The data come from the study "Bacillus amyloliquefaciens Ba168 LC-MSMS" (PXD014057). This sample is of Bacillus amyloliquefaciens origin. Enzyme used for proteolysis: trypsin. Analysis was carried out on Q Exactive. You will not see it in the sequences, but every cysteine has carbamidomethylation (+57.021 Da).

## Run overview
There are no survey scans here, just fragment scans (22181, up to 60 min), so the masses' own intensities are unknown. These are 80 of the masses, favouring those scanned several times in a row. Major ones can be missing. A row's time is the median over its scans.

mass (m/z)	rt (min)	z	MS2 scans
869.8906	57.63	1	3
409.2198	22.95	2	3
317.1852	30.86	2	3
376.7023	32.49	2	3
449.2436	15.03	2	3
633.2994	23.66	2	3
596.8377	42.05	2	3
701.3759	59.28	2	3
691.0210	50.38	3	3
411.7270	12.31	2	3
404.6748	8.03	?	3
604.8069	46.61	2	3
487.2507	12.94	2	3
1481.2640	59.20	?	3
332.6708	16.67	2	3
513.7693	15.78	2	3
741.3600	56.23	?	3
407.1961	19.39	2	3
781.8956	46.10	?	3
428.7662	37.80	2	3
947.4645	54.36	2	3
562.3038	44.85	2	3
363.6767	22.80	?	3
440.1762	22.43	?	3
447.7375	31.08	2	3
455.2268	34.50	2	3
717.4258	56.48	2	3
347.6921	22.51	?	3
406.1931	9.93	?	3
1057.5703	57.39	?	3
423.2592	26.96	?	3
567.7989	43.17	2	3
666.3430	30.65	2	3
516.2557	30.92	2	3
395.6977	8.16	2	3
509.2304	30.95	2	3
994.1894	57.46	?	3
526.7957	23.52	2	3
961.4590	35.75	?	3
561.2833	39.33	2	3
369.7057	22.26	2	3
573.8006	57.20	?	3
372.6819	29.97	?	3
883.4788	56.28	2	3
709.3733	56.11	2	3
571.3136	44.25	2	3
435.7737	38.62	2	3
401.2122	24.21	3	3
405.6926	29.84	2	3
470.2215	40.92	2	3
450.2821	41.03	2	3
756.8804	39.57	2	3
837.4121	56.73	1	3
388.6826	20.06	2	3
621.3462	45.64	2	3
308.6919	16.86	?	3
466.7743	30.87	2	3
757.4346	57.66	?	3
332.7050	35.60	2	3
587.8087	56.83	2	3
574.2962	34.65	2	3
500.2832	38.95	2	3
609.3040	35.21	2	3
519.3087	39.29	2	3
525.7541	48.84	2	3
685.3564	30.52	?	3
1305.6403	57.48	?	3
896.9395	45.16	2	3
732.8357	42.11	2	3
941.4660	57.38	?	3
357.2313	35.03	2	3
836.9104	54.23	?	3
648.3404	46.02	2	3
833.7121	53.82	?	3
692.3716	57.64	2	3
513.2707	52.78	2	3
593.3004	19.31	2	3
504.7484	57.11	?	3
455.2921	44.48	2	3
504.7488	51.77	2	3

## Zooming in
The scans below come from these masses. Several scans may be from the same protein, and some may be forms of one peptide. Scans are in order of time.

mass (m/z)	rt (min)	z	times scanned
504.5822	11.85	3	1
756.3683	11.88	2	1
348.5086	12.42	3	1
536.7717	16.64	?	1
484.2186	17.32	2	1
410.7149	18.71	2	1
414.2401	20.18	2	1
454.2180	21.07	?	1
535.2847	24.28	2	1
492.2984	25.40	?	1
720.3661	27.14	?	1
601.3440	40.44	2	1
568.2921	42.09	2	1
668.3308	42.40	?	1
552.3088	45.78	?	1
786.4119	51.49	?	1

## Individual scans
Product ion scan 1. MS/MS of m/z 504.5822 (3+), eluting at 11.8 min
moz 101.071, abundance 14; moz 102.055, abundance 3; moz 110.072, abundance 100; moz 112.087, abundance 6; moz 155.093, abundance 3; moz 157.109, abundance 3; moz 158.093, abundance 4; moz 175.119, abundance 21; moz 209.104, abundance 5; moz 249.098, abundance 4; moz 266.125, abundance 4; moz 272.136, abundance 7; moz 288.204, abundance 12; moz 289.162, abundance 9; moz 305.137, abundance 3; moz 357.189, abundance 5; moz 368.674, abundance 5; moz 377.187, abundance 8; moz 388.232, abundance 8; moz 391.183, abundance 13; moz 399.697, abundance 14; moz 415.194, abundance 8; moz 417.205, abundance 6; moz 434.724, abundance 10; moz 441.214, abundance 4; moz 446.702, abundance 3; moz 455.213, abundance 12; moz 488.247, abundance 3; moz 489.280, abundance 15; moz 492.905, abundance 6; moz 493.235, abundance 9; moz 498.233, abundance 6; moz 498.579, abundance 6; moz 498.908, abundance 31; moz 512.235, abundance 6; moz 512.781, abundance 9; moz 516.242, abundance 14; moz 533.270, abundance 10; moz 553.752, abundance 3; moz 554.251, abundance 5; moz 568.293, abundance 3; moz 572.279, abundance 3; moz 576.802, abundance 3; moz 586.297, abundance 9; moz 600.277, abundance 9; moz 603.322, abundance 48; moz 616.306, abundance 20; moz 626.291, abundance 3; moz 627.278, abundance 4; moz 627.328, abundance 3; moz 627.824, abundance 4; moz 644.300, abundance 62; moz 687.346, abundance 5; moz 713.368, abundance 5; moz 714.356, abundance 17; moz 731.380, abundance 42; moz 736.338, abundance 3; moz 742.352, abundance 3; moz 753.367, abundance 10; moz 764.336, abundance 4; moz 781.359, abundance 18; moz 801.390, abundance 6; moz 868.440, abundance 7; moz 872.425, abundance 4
Best candidate: REETQHQNTVNR, probability 99%
From: Cell division protein FtsZ (ftsZ, A0A9Q3QK36)
What each peak is: 175.119 y1 | 289.162 y2 | 388.232 y3 | 489.280 y4 | 603.322 y5 | 731.380 y6 | 868.440 y7 | 434.724 y7(2+) | 415.194 b3 | 516.242 b4 | 644.300 b5 | 781.359 b6 | 391.183 b6(2+) | 455.213 b7(2+) | 512.235 b8(2+) | 157.109 y1-18 | 158.093 y1-17 | 272.136 y2-17 | 586.297 y5-17 | 713.368 y6-18 | 714.356 y6-17 | 357.189 y6-18(2+) | 498.233 b4-18 | 626.291 b5-18 | 627.278 b5-17 | 764.336 b6-17 | 446.702 b7-17(2+) | 553.752 b9-18(2+) | 554.251 b9-17(2+) | 488.247 a4 | 616.306 a5 | 753.367 a6 | 498.579 prec-18(3+) | 498.908 prec-17(3+) | 266.125 QH internal | 101.071 immonium Q | 102.055 immonium E | 110.072 immonium H | 112.087 immonium R-17

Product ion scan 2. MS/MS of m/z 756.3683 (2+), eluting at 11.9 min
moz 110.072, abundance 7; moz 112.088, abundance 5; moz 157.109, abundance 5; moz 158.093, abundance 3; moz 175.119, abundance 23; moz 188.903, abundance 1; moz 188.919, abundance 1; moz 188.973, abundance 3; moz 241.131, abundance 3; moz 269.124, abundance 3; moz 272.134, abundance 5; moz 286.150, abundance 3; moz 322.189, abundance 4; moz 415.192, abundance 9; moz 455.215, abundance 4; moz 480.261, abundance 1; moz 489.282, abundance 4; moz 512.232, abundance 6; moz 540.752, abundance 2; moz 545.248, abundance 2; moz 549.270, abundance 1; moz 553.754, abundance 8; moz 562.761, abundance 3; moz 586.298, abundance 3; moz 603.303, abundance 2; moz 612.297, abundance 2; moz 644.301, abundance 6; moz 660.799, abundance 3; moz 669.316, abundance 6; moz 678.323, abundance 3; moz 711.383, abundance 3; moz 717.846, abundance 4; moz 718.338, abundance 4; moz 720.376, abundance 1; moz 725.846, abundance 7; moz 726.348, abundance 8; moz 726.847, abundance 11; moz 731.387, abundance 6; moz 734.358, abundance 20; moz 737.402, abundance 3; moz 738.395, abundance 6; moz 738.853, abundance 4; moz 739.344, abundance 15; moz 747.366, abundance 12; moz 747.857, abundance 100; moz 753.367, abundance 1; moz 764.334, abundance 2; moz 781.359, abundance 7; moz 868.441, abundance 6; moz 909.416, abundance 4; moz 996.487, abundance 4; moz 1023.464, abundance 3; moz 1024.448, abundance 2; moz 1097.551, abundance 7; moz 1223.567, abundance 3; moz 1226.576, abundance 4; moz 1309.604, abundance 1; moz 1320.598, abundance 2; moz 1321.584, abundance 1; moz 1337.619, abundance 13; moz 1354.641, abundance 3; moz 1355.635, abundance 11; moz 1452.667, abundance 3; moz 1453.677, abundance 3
Same neutral mass as scan 1, in a different charge state and at about the same time. Recurring here: scan 1's b5, b6, b7(2+), b8(2+), y1, y4, y6 and y7.
Best candidate: REETQHQNTVNR, probability 99%
From: Cell division protein FtsZ (ftsZ, A0A9Q3QK36)
What each peak is: 175.119 y1 | 489.282 y4 | 731.387 y6 | 868.441 y7 | 996.487 y8 | 1097.551 y9 | 549.270 y9(2+) | 1226.576 y10 | 1355.635 y11 | 678.323 y11(2+) | 286.150 b2 | 415.192 b3 | 644.301 b5 | 781.359 b6 | 909.416 b7 | 455.215 b7(2+) | 1023.464 b8 | 512.232 b8(2+) | 562.761 b9(2+) | 1223.567 b10 | 612.297 b10(2+) | 1337.619 b11 | 669.316 b11(2+) | 157.109 y1-18 | 158.093 y1-17 | 272.134 y2-17 | 586.298 y5-17 | 540.752 y9-17(2+) | 269.124 b2-17 | 764.334 b6-17 | 553.754 b9-18(2+) | 1320.598 b11-17 | 660.799 b11-17(2+) | 753.367 a6 | 747.366 prec-18(2+) | 747.857 prec-17(2+) | 110.072 immonium H | 112.088 immonium R-17

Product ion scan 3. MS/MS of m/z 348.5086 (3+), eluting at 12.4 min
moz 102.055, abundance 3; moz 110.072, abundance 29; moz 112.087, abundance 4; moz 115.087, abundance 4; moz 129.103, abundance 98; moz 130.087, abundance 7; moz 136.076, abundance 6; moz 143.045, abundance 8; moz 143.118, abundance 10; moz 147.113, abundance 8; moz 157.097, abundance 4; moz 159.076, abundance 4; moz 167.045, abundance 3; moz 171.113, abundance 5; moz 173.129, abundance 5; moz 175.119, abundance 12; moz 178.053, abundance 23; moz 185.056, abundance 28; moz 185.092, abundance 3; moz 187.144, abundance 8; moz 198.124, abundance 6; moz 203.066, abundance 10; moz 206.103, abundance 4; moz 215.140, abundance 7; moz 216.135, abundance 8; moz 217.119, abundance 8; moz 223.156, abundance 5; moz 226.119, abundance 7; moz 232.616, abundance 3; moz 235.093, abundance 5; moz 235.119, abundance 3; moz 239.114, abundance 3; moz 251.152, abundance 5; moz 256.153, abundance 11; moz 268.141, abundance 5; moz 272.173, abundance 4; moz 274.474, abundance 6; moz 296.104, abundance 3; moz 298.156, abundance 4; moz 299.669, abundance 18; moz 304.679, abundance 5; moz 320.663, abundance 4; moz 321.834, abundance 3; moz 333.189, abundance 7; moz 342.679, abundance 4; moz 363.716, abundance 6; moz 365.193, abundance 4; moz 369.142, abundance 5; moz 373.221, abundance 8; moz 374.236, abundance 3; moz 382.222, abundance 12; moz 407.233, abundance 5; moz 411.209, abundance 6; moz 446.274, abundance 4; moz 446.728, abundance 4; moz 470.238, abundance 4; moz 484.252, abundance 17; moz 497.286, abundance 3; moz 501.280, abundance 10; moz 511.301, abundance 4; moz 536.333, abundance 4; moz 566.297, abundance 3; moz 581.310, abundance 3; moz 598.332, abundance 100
Best candidate: DDSKPQRPT, probability 99%
From: Cell division protein FtsZ (ftsZ, A0A9Q3QK36)
What each peak is: 217.119 y2 | 373.221 y3 | 501.280 y4 | 598.332 y5 | 299.669 y5(2+) | 363.716 y6(2+) | 407.233 y7(2+) | 102.055 y1-18 | 484.252 y4-17 | 581.310 y5-17 | 203.066 a2 | 382.222 PQR internal | 112.087 immonium R-17

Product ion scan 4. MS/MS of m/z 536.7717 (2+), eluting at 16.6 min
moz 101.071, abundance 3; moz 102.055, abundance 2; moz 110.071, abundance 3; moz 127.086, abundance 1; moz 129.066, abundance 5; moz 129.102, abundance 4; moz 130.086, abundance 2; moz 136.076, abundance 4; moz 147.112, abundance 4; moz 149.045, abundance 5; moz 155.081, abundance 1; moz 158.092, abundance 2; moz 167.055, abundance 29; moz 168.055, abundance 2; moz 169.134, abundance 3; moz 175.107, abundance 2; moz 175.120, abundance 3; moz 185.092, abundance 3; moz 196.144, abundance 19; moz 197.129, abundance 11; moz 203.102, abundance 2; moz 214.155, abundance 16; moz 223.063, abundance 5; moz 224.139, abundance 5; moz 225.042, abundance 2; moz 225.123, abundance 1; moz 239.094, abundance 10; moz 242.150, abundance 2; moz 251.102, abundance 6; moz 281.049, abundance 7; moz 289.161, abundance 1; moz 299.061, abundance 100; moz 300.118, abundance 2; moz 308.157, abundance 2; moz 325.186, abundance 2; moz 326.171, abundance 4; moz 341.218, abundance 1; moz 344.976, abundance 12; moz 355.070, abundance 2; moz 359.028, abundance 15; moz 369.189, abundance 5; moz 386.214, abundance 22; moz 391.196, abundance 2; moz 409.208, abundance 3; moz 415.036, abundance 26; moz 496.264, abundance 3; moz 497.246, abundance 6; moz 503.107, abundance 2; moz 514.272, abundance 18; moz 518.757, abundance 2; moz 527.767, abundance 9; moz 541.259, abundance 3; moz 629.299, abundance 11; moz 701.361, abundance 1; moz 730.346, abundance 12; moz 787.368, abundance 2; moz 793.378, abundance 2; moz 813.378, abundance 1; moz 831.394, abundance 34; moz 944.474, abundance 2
Best candidate: QITTDQPGGR, probability 99%
From: GTP cyclohydrolase 1 type 2 homolog (PV946_02635, A0AAP3YCU8)
What each peak is: 175.120 y1 | 289.161 y3 | 386.214 y4 | 514.272 y5 | 629.299 y6 | 730.346 y7 | 831.394 y8 | 944.474 y9 | 242.150 b2 | 158.092 y1-17 | 369.189 y4-17 | 497.246 y5-17 | 813.378 y8-18 | 224.139 b2-18 | 225.123 b2-17 | 325.186 b3-18 | 326.171 b3-17 | 541.259 b5-18 | 101.071 a1 | 214.155 a2 | 527.767 prec-18(2+)

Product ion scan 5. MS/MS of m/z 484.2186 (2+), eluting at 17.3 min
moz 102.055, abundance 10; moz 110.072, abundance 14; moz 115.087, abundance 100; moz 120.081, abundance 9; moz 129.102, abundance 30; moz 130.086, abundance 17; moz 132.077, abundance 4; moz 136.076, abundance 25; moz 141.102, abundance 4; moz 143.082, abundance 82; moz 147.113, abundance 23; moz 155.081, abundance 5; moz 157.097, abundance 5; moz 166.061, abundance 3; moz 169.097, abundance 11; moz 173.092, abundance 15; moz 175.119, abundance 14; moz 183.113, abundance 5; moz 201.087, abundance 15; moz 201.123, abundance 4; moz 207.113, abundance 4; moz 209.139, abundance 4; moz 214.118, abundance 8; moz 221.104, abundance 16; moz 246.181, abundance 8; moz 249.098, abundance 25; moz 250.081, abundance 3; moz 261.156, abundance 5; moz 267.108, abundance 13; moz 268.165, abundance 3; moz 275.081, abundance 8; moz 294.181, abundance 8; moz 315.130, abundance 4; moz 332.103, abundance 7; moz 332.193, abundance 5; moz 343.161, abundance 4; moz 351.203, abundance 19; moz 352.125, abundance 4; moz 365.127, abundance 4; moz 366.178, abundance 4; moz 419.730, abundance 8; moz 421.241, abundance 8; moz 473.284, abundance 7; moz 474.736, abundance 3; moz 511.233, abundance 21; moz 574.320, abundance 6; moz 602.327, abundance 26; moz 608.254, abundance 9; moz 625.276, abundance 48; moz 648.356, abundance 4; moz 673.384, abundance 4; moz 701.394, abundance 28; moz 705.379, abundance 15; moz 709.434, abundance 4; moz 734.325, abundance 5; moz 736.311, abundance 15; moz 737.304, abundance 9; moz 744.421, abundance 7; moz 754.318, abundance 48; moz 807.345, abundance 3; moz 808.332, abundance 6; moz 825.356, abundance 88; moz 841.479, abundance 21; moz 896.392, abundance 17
Best candidate: AAAENCGFK, probability 99%
From: Aminotransferase (PV946_01140, A0AAP4DGN8)
What each peak is: 147.113 y1 | 294.181 y2 | 351.203 y3 | 511.233 y4 | 625.276 y5 | 754.318 y6 | 825.356 y7 | 896.392 y8 | 143.082 b2 | 214.118 b3 | 343.161 b4 | 129.102 y1-18 | 130.086 y1-17 | 608.254 y5-17 | 736.311 y6-18 | 807.345 y7-18 | 808.332 y7-17 | 115.087 a2 | 173.092 AE-28 internal | 201.087 AE internal | 275.081 NC internal | 315.130 AEN internal | 332.103 NCG internal | 365.127 CGF internal | 102.055 immonium E | 120.081 immonium F
Probable co-eluting peptide: EHVENLAR [z=2] - 175.119 y1 | 267.108 b2 | 366.178 b3 | 473.284 y4 | 602.327 y5 | 701.394 y6

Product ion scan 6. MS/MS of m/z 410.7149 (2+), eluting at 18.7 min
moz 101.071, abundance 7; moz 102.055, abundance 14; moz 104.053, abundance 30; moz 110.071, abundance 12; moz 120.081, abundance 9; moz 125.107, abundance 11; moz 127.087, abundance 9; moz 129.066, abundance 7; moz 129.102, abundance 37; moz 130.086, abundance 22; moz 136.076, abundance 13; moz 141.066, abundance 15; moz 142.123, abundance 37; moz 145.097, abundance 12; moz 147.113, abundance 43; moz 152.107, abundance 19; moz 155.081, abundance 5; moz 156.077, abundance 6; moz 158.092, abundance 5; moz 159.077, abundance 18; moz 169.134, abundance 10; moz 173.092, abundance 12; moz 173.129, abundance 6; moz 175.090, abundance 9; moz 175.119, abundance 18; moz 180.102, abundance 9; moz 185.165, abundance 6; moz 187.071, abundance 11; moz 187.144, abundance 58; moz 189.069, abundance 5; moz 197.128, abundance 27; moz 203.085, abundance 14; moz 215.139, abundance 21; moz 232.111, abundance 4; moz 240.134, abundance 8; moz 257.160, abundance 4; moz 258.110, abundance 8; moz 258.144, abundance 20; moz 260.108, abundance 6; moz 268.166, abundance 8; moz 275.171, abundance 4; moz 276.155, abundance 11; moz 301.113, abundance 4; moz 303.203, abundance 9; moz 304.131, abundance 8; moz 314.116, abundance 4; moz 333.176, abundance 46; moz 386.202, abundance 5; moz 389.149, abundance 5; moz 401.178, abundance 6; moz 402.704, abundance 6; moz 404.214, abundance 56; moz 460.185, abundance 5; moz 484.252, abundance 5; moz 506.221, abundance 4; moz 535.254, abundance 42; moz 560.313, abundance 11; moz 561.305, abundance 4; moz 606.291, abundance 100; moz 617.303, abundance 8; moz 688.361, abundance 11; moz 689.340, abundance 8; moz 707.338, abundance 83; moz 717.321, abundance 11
Best candidate: LTAMAGEK, probability 99%
From: GTP cyclohydrolase 1 type 2 homolog (PV946_02635, A0AAP3YCU8)
What each peak is: 147.113 y1 | 276.155 y2 | 333.176 y3 | 404.214 y4 | 535.254 y5 | 606.291 y6 | 707.338 y7 | 215.139 b2 | 129.102 y1-18 | 130.086 y1-17 | 258.144 y2-18 | 386.202 y4-18 | 197.128 b2-18 | 268.166 b3-18 | 187.144 a2 | 101.071 AG-28 internal | 129.066 AG internal | 145.097 TA-28 internal | 155.081 TA-18 internal | 159.077 GE-28 internal | 173.092 TA internal | 175.090 AM-28 internal | 187.071 GE internal | 203.085 AM internal | 258.110 AGE internal | 260.108 MAG internal | 304.131 TAM internal | 389.149 MAGE internal | 102.055 immonium E | 104.053 immonium M

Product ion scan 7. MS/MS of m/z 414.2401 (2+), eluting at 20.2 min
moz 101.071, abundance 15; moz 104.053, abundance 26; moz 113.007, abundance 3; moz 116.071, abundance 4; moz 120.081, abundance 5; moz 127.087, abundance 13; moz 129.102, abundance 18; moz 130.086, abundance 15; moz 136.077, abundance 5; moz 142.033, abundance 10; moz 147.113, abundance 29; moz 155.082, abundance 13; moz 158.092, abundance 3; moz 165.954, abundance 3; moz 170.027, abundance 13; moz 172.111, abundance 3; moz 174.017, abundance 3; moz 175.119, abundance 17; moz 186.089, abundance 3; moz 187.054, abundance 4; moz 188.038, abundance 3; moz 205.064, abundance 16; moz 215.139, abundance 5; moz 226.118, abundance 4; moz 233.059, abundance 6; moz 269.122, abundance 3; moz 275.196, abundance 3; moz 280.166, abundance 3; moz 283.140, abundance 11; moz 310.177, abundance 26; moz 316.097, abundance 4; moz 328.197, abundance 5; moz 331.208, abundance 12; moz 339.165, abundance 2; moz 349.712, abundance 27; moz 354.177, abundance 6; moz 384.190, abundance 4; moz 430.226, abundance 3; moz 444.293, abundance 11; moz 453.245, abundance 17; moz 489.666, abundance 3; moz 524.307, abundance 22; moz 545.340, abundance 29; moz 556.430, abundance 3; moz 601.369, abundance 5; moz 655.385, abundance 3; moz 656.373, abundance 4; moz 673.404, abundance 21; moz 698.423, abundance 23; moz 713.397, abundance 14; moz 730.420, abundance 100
Best candidate: none found

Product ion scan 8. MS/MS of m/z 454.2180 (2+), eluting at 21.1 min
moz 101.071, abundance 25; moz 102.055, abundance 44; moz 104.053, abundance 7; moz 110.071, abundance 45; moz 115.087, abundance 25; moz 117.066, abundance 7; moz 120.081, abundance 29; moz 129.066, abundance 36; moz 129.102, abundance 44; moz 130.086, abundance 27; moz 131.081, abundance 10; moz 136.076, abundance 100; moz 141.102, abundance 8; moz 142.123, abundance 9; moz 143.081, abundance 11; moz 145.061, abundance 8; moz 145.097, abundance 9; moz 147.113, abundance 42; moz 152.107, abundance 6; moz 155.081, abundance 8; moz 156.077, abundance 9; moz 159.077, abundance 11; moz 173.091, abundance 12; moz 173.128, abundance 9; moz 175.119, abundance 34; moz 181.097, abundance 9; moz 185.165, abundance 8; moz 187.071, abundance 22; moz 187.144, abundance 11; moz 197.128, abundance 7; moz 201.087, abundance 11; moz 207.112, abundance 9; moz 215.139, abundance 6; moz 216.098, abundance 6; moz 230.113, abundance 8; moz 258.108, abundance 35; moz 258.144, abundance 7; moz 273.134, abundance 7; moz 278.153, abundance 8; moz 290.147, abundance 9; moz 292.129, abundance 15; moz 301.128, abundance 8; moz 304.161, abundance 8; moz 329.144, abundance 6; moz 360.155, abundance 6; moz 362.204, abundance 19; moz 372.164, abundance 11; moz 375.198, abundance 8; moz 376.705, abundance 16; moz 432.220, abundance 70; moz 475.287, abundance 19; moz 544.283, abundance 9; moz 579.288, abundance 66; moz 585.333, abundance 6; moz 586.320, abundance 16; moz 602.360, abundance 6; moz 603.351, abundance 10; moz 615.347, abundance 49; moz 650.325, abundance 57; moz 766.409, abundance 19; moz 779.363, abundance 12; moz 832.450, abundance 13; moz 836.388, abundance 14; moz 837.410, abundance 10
Best candidate: AGEAFGAER, probability 99%
From: 16S rRNA (cytosine(967)-C(5))-methyltransferase (rsmB, A0AAP4DJH3)
What each peak is: 175.119 y1 | 304.161 y2 | 375.198 y3 | 432.220 y4 | 579.288 y5 | 290.147 y5(2+) | 650.325 y6 | 779.363 y7 | 836.388 y8 | 129.066 b2 | 258.108 b3 | 329.144 b4 | 101.071 a2 | 230.113 a3 | 102.055 immonium E | 120.081 immonium F

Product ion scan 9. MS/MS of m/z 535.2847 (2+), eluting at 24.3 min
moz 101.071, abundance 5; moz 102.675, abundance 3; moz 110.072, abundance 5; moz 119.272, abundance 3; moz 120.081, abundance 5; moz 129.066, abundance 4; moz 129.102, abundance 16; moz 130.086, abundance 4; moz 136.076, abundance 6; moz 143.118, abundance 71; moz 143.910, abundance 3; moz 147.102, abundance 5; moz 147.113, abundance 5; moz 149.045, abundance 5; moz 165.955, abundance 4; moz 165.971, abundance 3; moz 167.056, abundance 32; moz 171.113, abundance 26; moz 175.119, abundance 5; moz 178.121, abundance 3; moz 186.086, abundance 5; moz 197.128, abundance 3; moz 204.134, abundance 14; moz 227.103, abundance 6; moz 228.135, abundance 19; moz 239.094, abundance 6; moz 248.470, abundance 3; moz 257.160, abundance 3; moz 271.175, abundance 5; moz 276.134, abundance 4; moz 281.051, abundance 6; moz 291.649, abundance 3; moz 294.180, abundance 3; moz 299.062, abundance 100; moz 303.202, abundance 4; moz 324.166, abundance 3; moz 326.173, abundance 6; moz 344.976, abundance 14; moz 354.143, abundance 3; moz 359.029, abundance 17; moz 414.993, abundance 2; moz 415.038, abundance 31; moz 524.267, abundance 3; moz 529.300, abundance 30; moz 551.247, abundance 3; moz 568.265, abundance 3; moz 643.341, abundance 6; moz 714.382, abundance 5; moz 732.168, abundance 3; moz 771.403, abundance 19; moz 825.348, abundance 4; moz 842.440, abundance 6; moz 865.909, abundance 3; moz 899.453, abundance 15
Best candidate: GLGAGANPEVGK, probability 99%
From: Cell division protein FtsZ (ftsZ, A0A9Q3QK36)
What each peak is: 147.113 y1 | 204.134 y2 | 303.202 y3 | 529.300 y5 | 643.341 y6 | 714.382 y7 | 771.403 y8 | 842.440 y9 | 899.453 y10 | 171.113 b2 | 228.135 b3 | 129.102 y1-18 | 130.086 y1-17 | 143.118 a2 | 186.086 GAG internal | 326.173 PEV internal

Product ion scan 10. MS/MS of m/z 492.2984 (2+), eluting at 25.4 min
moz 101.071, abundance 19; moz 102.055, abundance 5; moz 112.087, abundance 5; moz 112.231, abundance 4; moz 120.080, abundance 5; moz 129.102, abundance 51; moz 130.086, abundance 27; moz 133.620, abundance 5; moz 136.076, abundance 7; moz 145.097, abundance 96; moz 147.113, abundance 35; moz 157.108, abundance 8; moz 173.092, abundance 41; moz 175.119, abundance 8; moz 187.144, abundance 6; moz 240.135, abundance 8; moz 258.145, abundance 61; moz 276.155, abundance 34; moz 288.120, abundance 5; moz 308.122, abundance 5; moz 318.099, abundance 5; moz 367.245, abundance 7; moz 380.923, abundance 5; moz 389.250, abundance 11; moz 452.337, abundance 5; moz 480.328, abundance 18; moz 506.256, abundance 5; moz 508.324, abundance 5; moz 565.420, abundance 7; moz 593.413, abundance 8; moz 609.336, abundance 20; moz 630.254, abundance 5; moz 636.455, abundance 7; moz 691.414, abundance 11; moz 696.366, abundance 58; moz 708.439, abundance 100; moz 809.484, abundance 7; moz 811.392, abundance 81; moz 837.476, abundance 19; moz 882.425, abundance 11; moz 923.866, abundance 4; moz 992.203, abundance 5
Best candidate: RPIIIDEK, probability 99%
From: Global transcriptional regulator Spx (spx, A0A9Q3LGV8)
What each peak is: 147.113 y1 | 276.155 y2 | 367.245 b3 | 480.328 b4 | 593.413 b5 | 708.439 b6 | 837.476 b7 | 129.102 y1-18 | 130.086 y1-17 | 258.145 y2-18 | 691.414 b6-17 | 452.337 a4 | 565.420 a5 | 809.484 a7 | 102.055 immonium E | 112.087 immonium R-17
Probable co-eluting peptide: TADSGYLTR [z=2] - 173.092 b2 | 175.119 y1 | 288.120 b3 | 389.250 y3 | 609.336 y5 | 696.366 y6 | 811.392 y7 | 882.425 y8

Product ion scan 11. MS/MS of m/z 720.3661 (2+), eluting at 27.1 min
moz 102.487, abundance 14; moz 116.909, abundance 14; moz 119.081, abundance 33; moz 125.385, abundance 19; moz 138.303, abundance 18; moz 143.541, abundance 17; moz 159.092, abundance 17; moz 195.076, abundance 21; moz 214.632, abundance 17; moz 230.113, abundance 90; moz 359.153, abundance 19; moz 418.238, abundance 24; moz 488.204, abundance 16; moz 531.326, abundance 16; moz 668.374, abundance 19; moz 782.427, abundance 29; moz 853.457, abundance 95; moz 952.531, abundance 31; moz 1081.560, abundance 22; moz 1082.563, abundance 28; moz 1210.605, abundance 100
Best candidate: TQEEVANHIGVSR, probability 99%
From: Helix-turn-helix transcriptional regulator (PV946_10190, A0A9Q3LH98)
What each peak is: 418.238 y4 | 531.326 y5 | 668.374 y6 | 782.427 y7 | 853.457 y8 | 952.531 y9 | 1081.560 y10 | 1210.605 y11 | 230.113 b2 | 359.153 b3 | 488.204 b4 | 1082.563 y10 iso1

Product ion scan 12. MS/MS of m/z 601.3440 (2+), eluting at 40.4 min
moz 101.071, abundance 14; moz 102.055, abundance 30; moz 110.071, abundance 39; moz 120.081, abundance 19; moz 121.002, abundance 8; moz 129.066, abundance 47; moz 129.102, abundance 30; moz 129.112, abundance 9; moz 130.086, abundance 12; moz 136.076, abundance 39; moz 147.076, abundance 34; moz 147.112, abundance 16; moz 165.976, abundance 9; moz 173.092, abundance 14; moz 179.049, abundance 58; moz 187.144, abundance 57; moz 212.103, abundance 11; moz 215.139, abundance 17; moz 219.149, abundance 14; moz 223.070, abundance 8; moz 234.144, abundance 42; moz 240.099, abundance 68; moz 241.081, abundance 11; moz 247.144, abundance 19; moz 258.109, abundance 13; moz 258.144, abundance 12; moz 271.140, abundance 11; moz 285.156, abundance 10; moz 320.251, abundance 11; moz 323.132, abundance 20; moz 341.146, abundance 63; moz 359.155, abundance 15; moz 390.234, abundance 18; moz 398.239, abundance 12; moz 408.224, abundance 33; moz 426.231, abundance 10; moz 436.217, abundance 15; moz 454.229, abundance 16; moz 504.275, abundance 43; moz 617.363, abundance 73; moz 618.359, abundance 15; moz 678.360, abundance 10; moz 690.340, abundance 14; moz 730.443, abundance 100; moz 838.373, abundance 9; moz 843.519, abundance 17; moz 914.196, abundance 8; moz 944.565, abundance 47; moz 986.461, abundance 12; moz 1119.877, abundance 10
Best candidate: EQTIIINGVSK, probability 99%
From: Aminotransferase (PV946_01140, A0AAP4DGN8)
What each peak is: 147.112 y1 | 234.144 y2 | 390.234 y4 | 504.275 y5 | 617.363 y6 | 730.443 y7 | 843.519 y8 | 944.565 y9 | 258.109 b2 | 359.155 b3 | 129.102 y1-18 | 130.086 y1-17 | 240.099 b2-18 | 241.081 b2-17 | 341.146 b3-18 | 454.229 b4-18 | 102.055 a1 | 187.144 TI-28 internal | 215.139 TI internal | 271.140 NGV internal | 285.156 ING internal | 398.239 IING internal | 101.071 immonium Q

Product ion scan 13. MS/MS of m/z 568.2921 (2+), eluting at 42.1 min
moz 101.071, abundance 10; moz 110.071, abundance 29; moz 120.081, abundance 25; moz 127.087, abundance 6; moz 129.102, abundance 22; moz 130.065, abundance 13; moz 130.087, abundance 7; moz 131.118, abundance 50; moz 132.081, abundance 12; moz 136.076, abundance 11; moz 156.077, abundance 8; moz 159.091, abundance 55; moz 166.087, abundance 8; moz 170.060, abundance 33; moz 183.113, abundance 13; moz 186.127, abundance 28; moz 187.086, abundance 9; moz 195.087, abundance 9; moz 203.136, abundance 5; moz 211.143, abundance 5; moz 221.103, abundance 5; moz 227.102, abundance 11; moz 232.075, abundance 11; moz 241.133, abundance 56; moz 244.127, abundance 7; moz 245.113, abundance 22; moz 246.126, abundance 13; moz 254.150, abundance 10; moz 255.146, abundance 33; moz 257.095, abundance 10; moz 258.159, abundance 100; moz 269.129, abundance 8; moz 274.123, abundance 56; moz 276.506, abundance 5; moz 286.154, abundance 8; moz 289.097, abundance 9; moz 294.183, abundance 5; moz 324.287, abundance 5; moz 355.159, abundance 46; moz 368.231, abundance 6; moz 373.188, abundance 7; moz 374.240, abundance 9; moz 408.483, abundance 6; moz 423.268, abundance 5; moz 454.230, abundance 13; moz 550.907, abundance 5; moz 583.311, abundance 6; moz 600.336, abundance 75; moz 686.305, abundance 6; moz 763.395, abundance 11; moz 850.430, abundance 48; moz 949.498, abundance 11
Best candidate: WVSYPEQVK, probability 99%
From: Aminotransferase (PV946_01140, A0AAP4DGN8)
What each peak is: 374.240 y3 | 600.336 y5 | 763.395 y6 | 850.430 y7 | 949.498 y8 | 286.154 b2 | 373.188 b3 | 129.102 y1-18 | 130.087 y1-17 | 583.311 y5-17 | 258.159 a2 | 355.159 PEQ internal | 454.230 PEQV internal | 101.071 immonium Q | 136.076 immonium Y | 159.091 immonium W

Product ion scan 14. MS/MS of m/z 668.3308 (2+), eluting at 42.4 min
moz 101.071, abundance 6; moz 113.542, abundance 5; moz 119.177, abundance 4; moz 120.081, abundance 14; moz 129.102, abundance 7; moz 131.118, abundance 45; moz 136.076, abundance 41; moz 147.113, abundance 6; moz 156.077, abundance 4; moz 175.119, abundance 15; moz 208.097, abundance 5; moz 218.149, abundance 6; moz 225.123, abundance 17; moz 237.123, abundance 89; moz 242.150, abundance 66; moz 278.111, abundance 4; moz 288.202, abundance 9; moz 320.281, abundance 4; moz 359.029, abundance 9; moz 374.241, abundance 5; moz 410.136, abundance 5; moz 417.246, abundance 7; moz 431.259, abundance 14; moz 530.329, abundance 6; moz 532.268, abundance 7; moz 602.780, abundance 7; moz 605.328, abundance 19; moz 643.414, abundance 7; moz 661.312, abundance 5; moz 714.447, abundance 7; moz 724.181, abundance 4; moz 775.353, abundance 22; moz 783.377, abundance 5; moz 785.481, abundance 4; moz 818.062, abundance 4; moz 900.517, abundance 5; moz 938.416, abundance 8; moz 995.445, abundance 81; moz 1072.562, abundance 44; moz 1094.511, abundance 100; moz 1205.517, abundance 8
Best candidate: LQVGYNEDEIR, probability 99%
From: Global transcriptional regulator Spx (spx, A0A9Q3LGV8)
What each peak is: 175.119 y1 | 288.202 y2 | 417.246 y3 | 532.268 y4 | 661.312 y5 | 775.353 y6 | 938.416 y7 | 995.445 y8 | 1094.511 y9 | 242.150 b2 | 602.780 y10-18(2+) | 225.123 b2-17 | 278.111 YN internal | 101.071 immonium Q | 136.076 immonium Y

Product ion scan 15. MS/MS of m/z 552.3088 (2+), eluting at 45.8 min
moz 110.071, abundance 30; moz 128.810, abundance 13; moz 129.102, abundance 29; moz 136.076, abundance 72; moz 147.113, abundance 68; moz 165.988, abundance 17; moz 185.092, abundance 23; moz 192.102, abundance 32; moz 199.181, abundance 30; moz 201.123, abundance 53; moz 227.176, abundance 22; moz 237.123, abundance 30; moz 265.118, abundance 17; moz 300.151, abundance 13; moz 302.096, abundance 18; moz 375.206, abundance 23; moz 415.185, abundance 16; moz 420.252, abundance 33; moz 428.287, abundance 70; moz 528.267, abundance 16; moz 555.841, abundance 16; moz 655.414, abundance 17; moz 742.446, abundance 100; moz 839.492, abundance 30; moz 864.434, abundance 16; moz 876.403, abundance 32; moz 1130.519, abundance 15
Best candidate: YTPSGGLPALK, probability 99%
From: Aminotransferase (PV946_01140, A0AAP4DGN8)
What each peak is: 147.113 y1 | 428.287 y4 | 655.414 y7 | 742.446 y8 | 839.492 y9 | 420.252 y9(2+) | 265.118 b2 | 129.102 y1-18 | 237.123 a2 | 185.092 PS internal | 136.076 immonium Y

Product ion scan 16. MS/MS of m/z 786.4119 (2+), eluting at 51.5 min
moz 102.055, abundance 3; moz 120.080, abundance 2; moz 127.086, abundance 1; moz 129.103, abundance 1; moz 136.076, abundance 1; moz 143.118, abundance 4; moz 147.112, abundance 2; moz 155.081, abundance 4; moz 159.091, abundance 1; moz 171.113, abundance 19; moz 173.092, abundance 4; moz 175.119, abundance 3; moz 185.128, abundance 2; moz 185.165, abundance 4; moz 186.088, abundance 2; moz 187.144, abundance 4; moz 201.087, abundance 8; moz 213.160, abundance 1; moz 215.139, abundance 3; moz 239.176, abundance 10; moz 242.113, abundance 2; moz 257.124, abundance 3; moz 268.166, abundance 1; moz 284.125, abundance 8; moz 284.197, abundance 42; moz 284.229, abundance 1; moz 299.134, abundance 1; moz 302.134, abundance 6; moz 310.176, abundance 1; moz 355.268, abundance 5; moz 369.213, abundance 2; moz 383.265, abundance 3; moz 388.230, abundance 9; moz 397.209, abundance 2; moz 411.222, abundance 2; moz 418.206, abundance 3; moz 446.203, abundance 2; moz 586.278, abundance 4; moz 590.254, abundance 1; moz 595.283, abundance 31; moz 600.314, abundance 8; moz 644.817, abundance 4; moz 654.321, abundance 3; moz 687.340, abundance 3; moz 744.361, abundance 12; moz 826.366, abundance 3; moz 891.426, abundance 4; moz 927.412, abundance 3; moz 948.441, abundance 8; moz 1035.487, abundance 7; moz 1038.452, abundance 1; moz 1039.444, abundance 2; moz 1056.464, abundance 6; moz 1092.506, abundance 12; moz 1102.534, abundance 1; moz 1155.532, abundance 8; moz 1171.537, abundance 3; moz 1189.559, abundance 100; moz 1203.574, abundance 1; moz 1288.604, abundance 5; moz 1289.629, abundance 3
Best candidate: VAIVPGSGFGSPDNVR, probability 99%
From: Aminotransferase (PV946_01140, A0AAP4DGN8)
What each peak is: 175.119 y1 | 388.230 y3 | 600.314 y5 | 687.340 y6 | 744.361 y7 | 891.426 y8 | 1035.487 y10 | 1092.506 y11 | 1189.559 y12 | 595.283 y12(2+) | 644.817 y13(2+) | 171.113 b2 | 284.197 b3 | 383.265 b4 | 1171.537 y12-18 | 586.278 y12-18(2+) | 143.118 a2 | 355.268 a4 | 127.086 PG-28 internal | 155.081 PG internal | 185.128 AI internal | 185.165 IV-28 internal | 213.160 IV internal | 242.113 PGS internal | 299.134 PGSG internal | 446.203 PGSGF internal | 120.080 immonium F
Probable co-eluting peptide: AETIVETGDGWTYK [z=2] - 147.112 y1 | 201.087 b2 | 302.134 b3 | 310.176 y2 | 411.222 y3 | 654.321 y5 | 1056.464 y9 | 1155.532 y10

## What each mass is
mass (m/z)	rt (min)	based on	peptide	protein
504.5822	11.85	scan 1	REETQHQNTVNR	ftsZ
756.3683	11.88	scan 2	REETQHQNTVNR	ftsZ
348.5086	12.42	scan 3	DDSKPQRPT	ftsZ
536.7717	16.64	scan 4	QITTDQPGGR	GTP cyclohydrolase 1 type 2 homolog (A0AAP3YCU8)
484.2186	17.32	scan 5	AAAENCGFK	Aminotransferase (A0AAP4DGN8)
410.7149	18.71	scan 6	LTAMAGEK	GTP cyclohydrolase 1 type 2 homolog (A0AAP3YCU8)
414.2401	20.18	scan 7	unassigned	-
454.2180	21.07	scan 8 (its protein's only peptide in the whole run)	AGEAFGAER	rsmB (rests on one peptide)
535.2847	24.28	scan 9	GLGAGANPEVGK	ftsZ
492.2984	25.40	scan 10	RPIIIDEK	spx
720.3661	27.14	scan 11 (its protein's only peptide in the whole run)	TQEEVANHIGVSR	Helix-turn-helix transcriptional regulator (A0A9Q3LH98) (rests on one peptide)
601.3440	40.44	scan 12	EQTIIINGVSK	Aminotransferase (A0AAP4DGN8)
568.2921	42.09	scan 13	WVSYPEQVK	Aminotransferase (A0AAP4DGN8)
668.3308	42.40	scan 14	LQVGYNEDEIR	spx
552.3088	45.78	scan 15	YTPSGGLPALK	Aminotransferase (A0AAP4DGN8)
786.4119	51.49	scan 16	VAIVPGSGFGSPDNVR	Aminotransferase (A0AAP4DGN8)

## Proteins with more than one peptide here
- Scans 1, 2, 3 and 9: 3 peptides of Cell division protein FtsZ (ftsZ, A0A9Q3QK36). These scans cover residues 68-79, 321-329 and 348-359 of its 382 residues.
- Scans 4 and 6: 2 peptides of GTP cyclohydrolase 1 type 2 homolog (PV946_02635, A0AAP3YCU8). These scans cover residues 78-87 and 347-354 of its 373 residues.
- Scans 5, 12, 13, 15 and 16: 5 peptides of Aminotransferase (PV946_01140, A0AAP4DGN8). These scans cover residues 63-73, 124-132, 227-237, 330-338 and 353-368 of its 393 residues.
- Scans 10 and 14: 2 peptides of Global transcriptional regulator Spx (spx, A0A9Q3LGV8). These scans cover residues 92-99 and 101-111 of its 131 residues.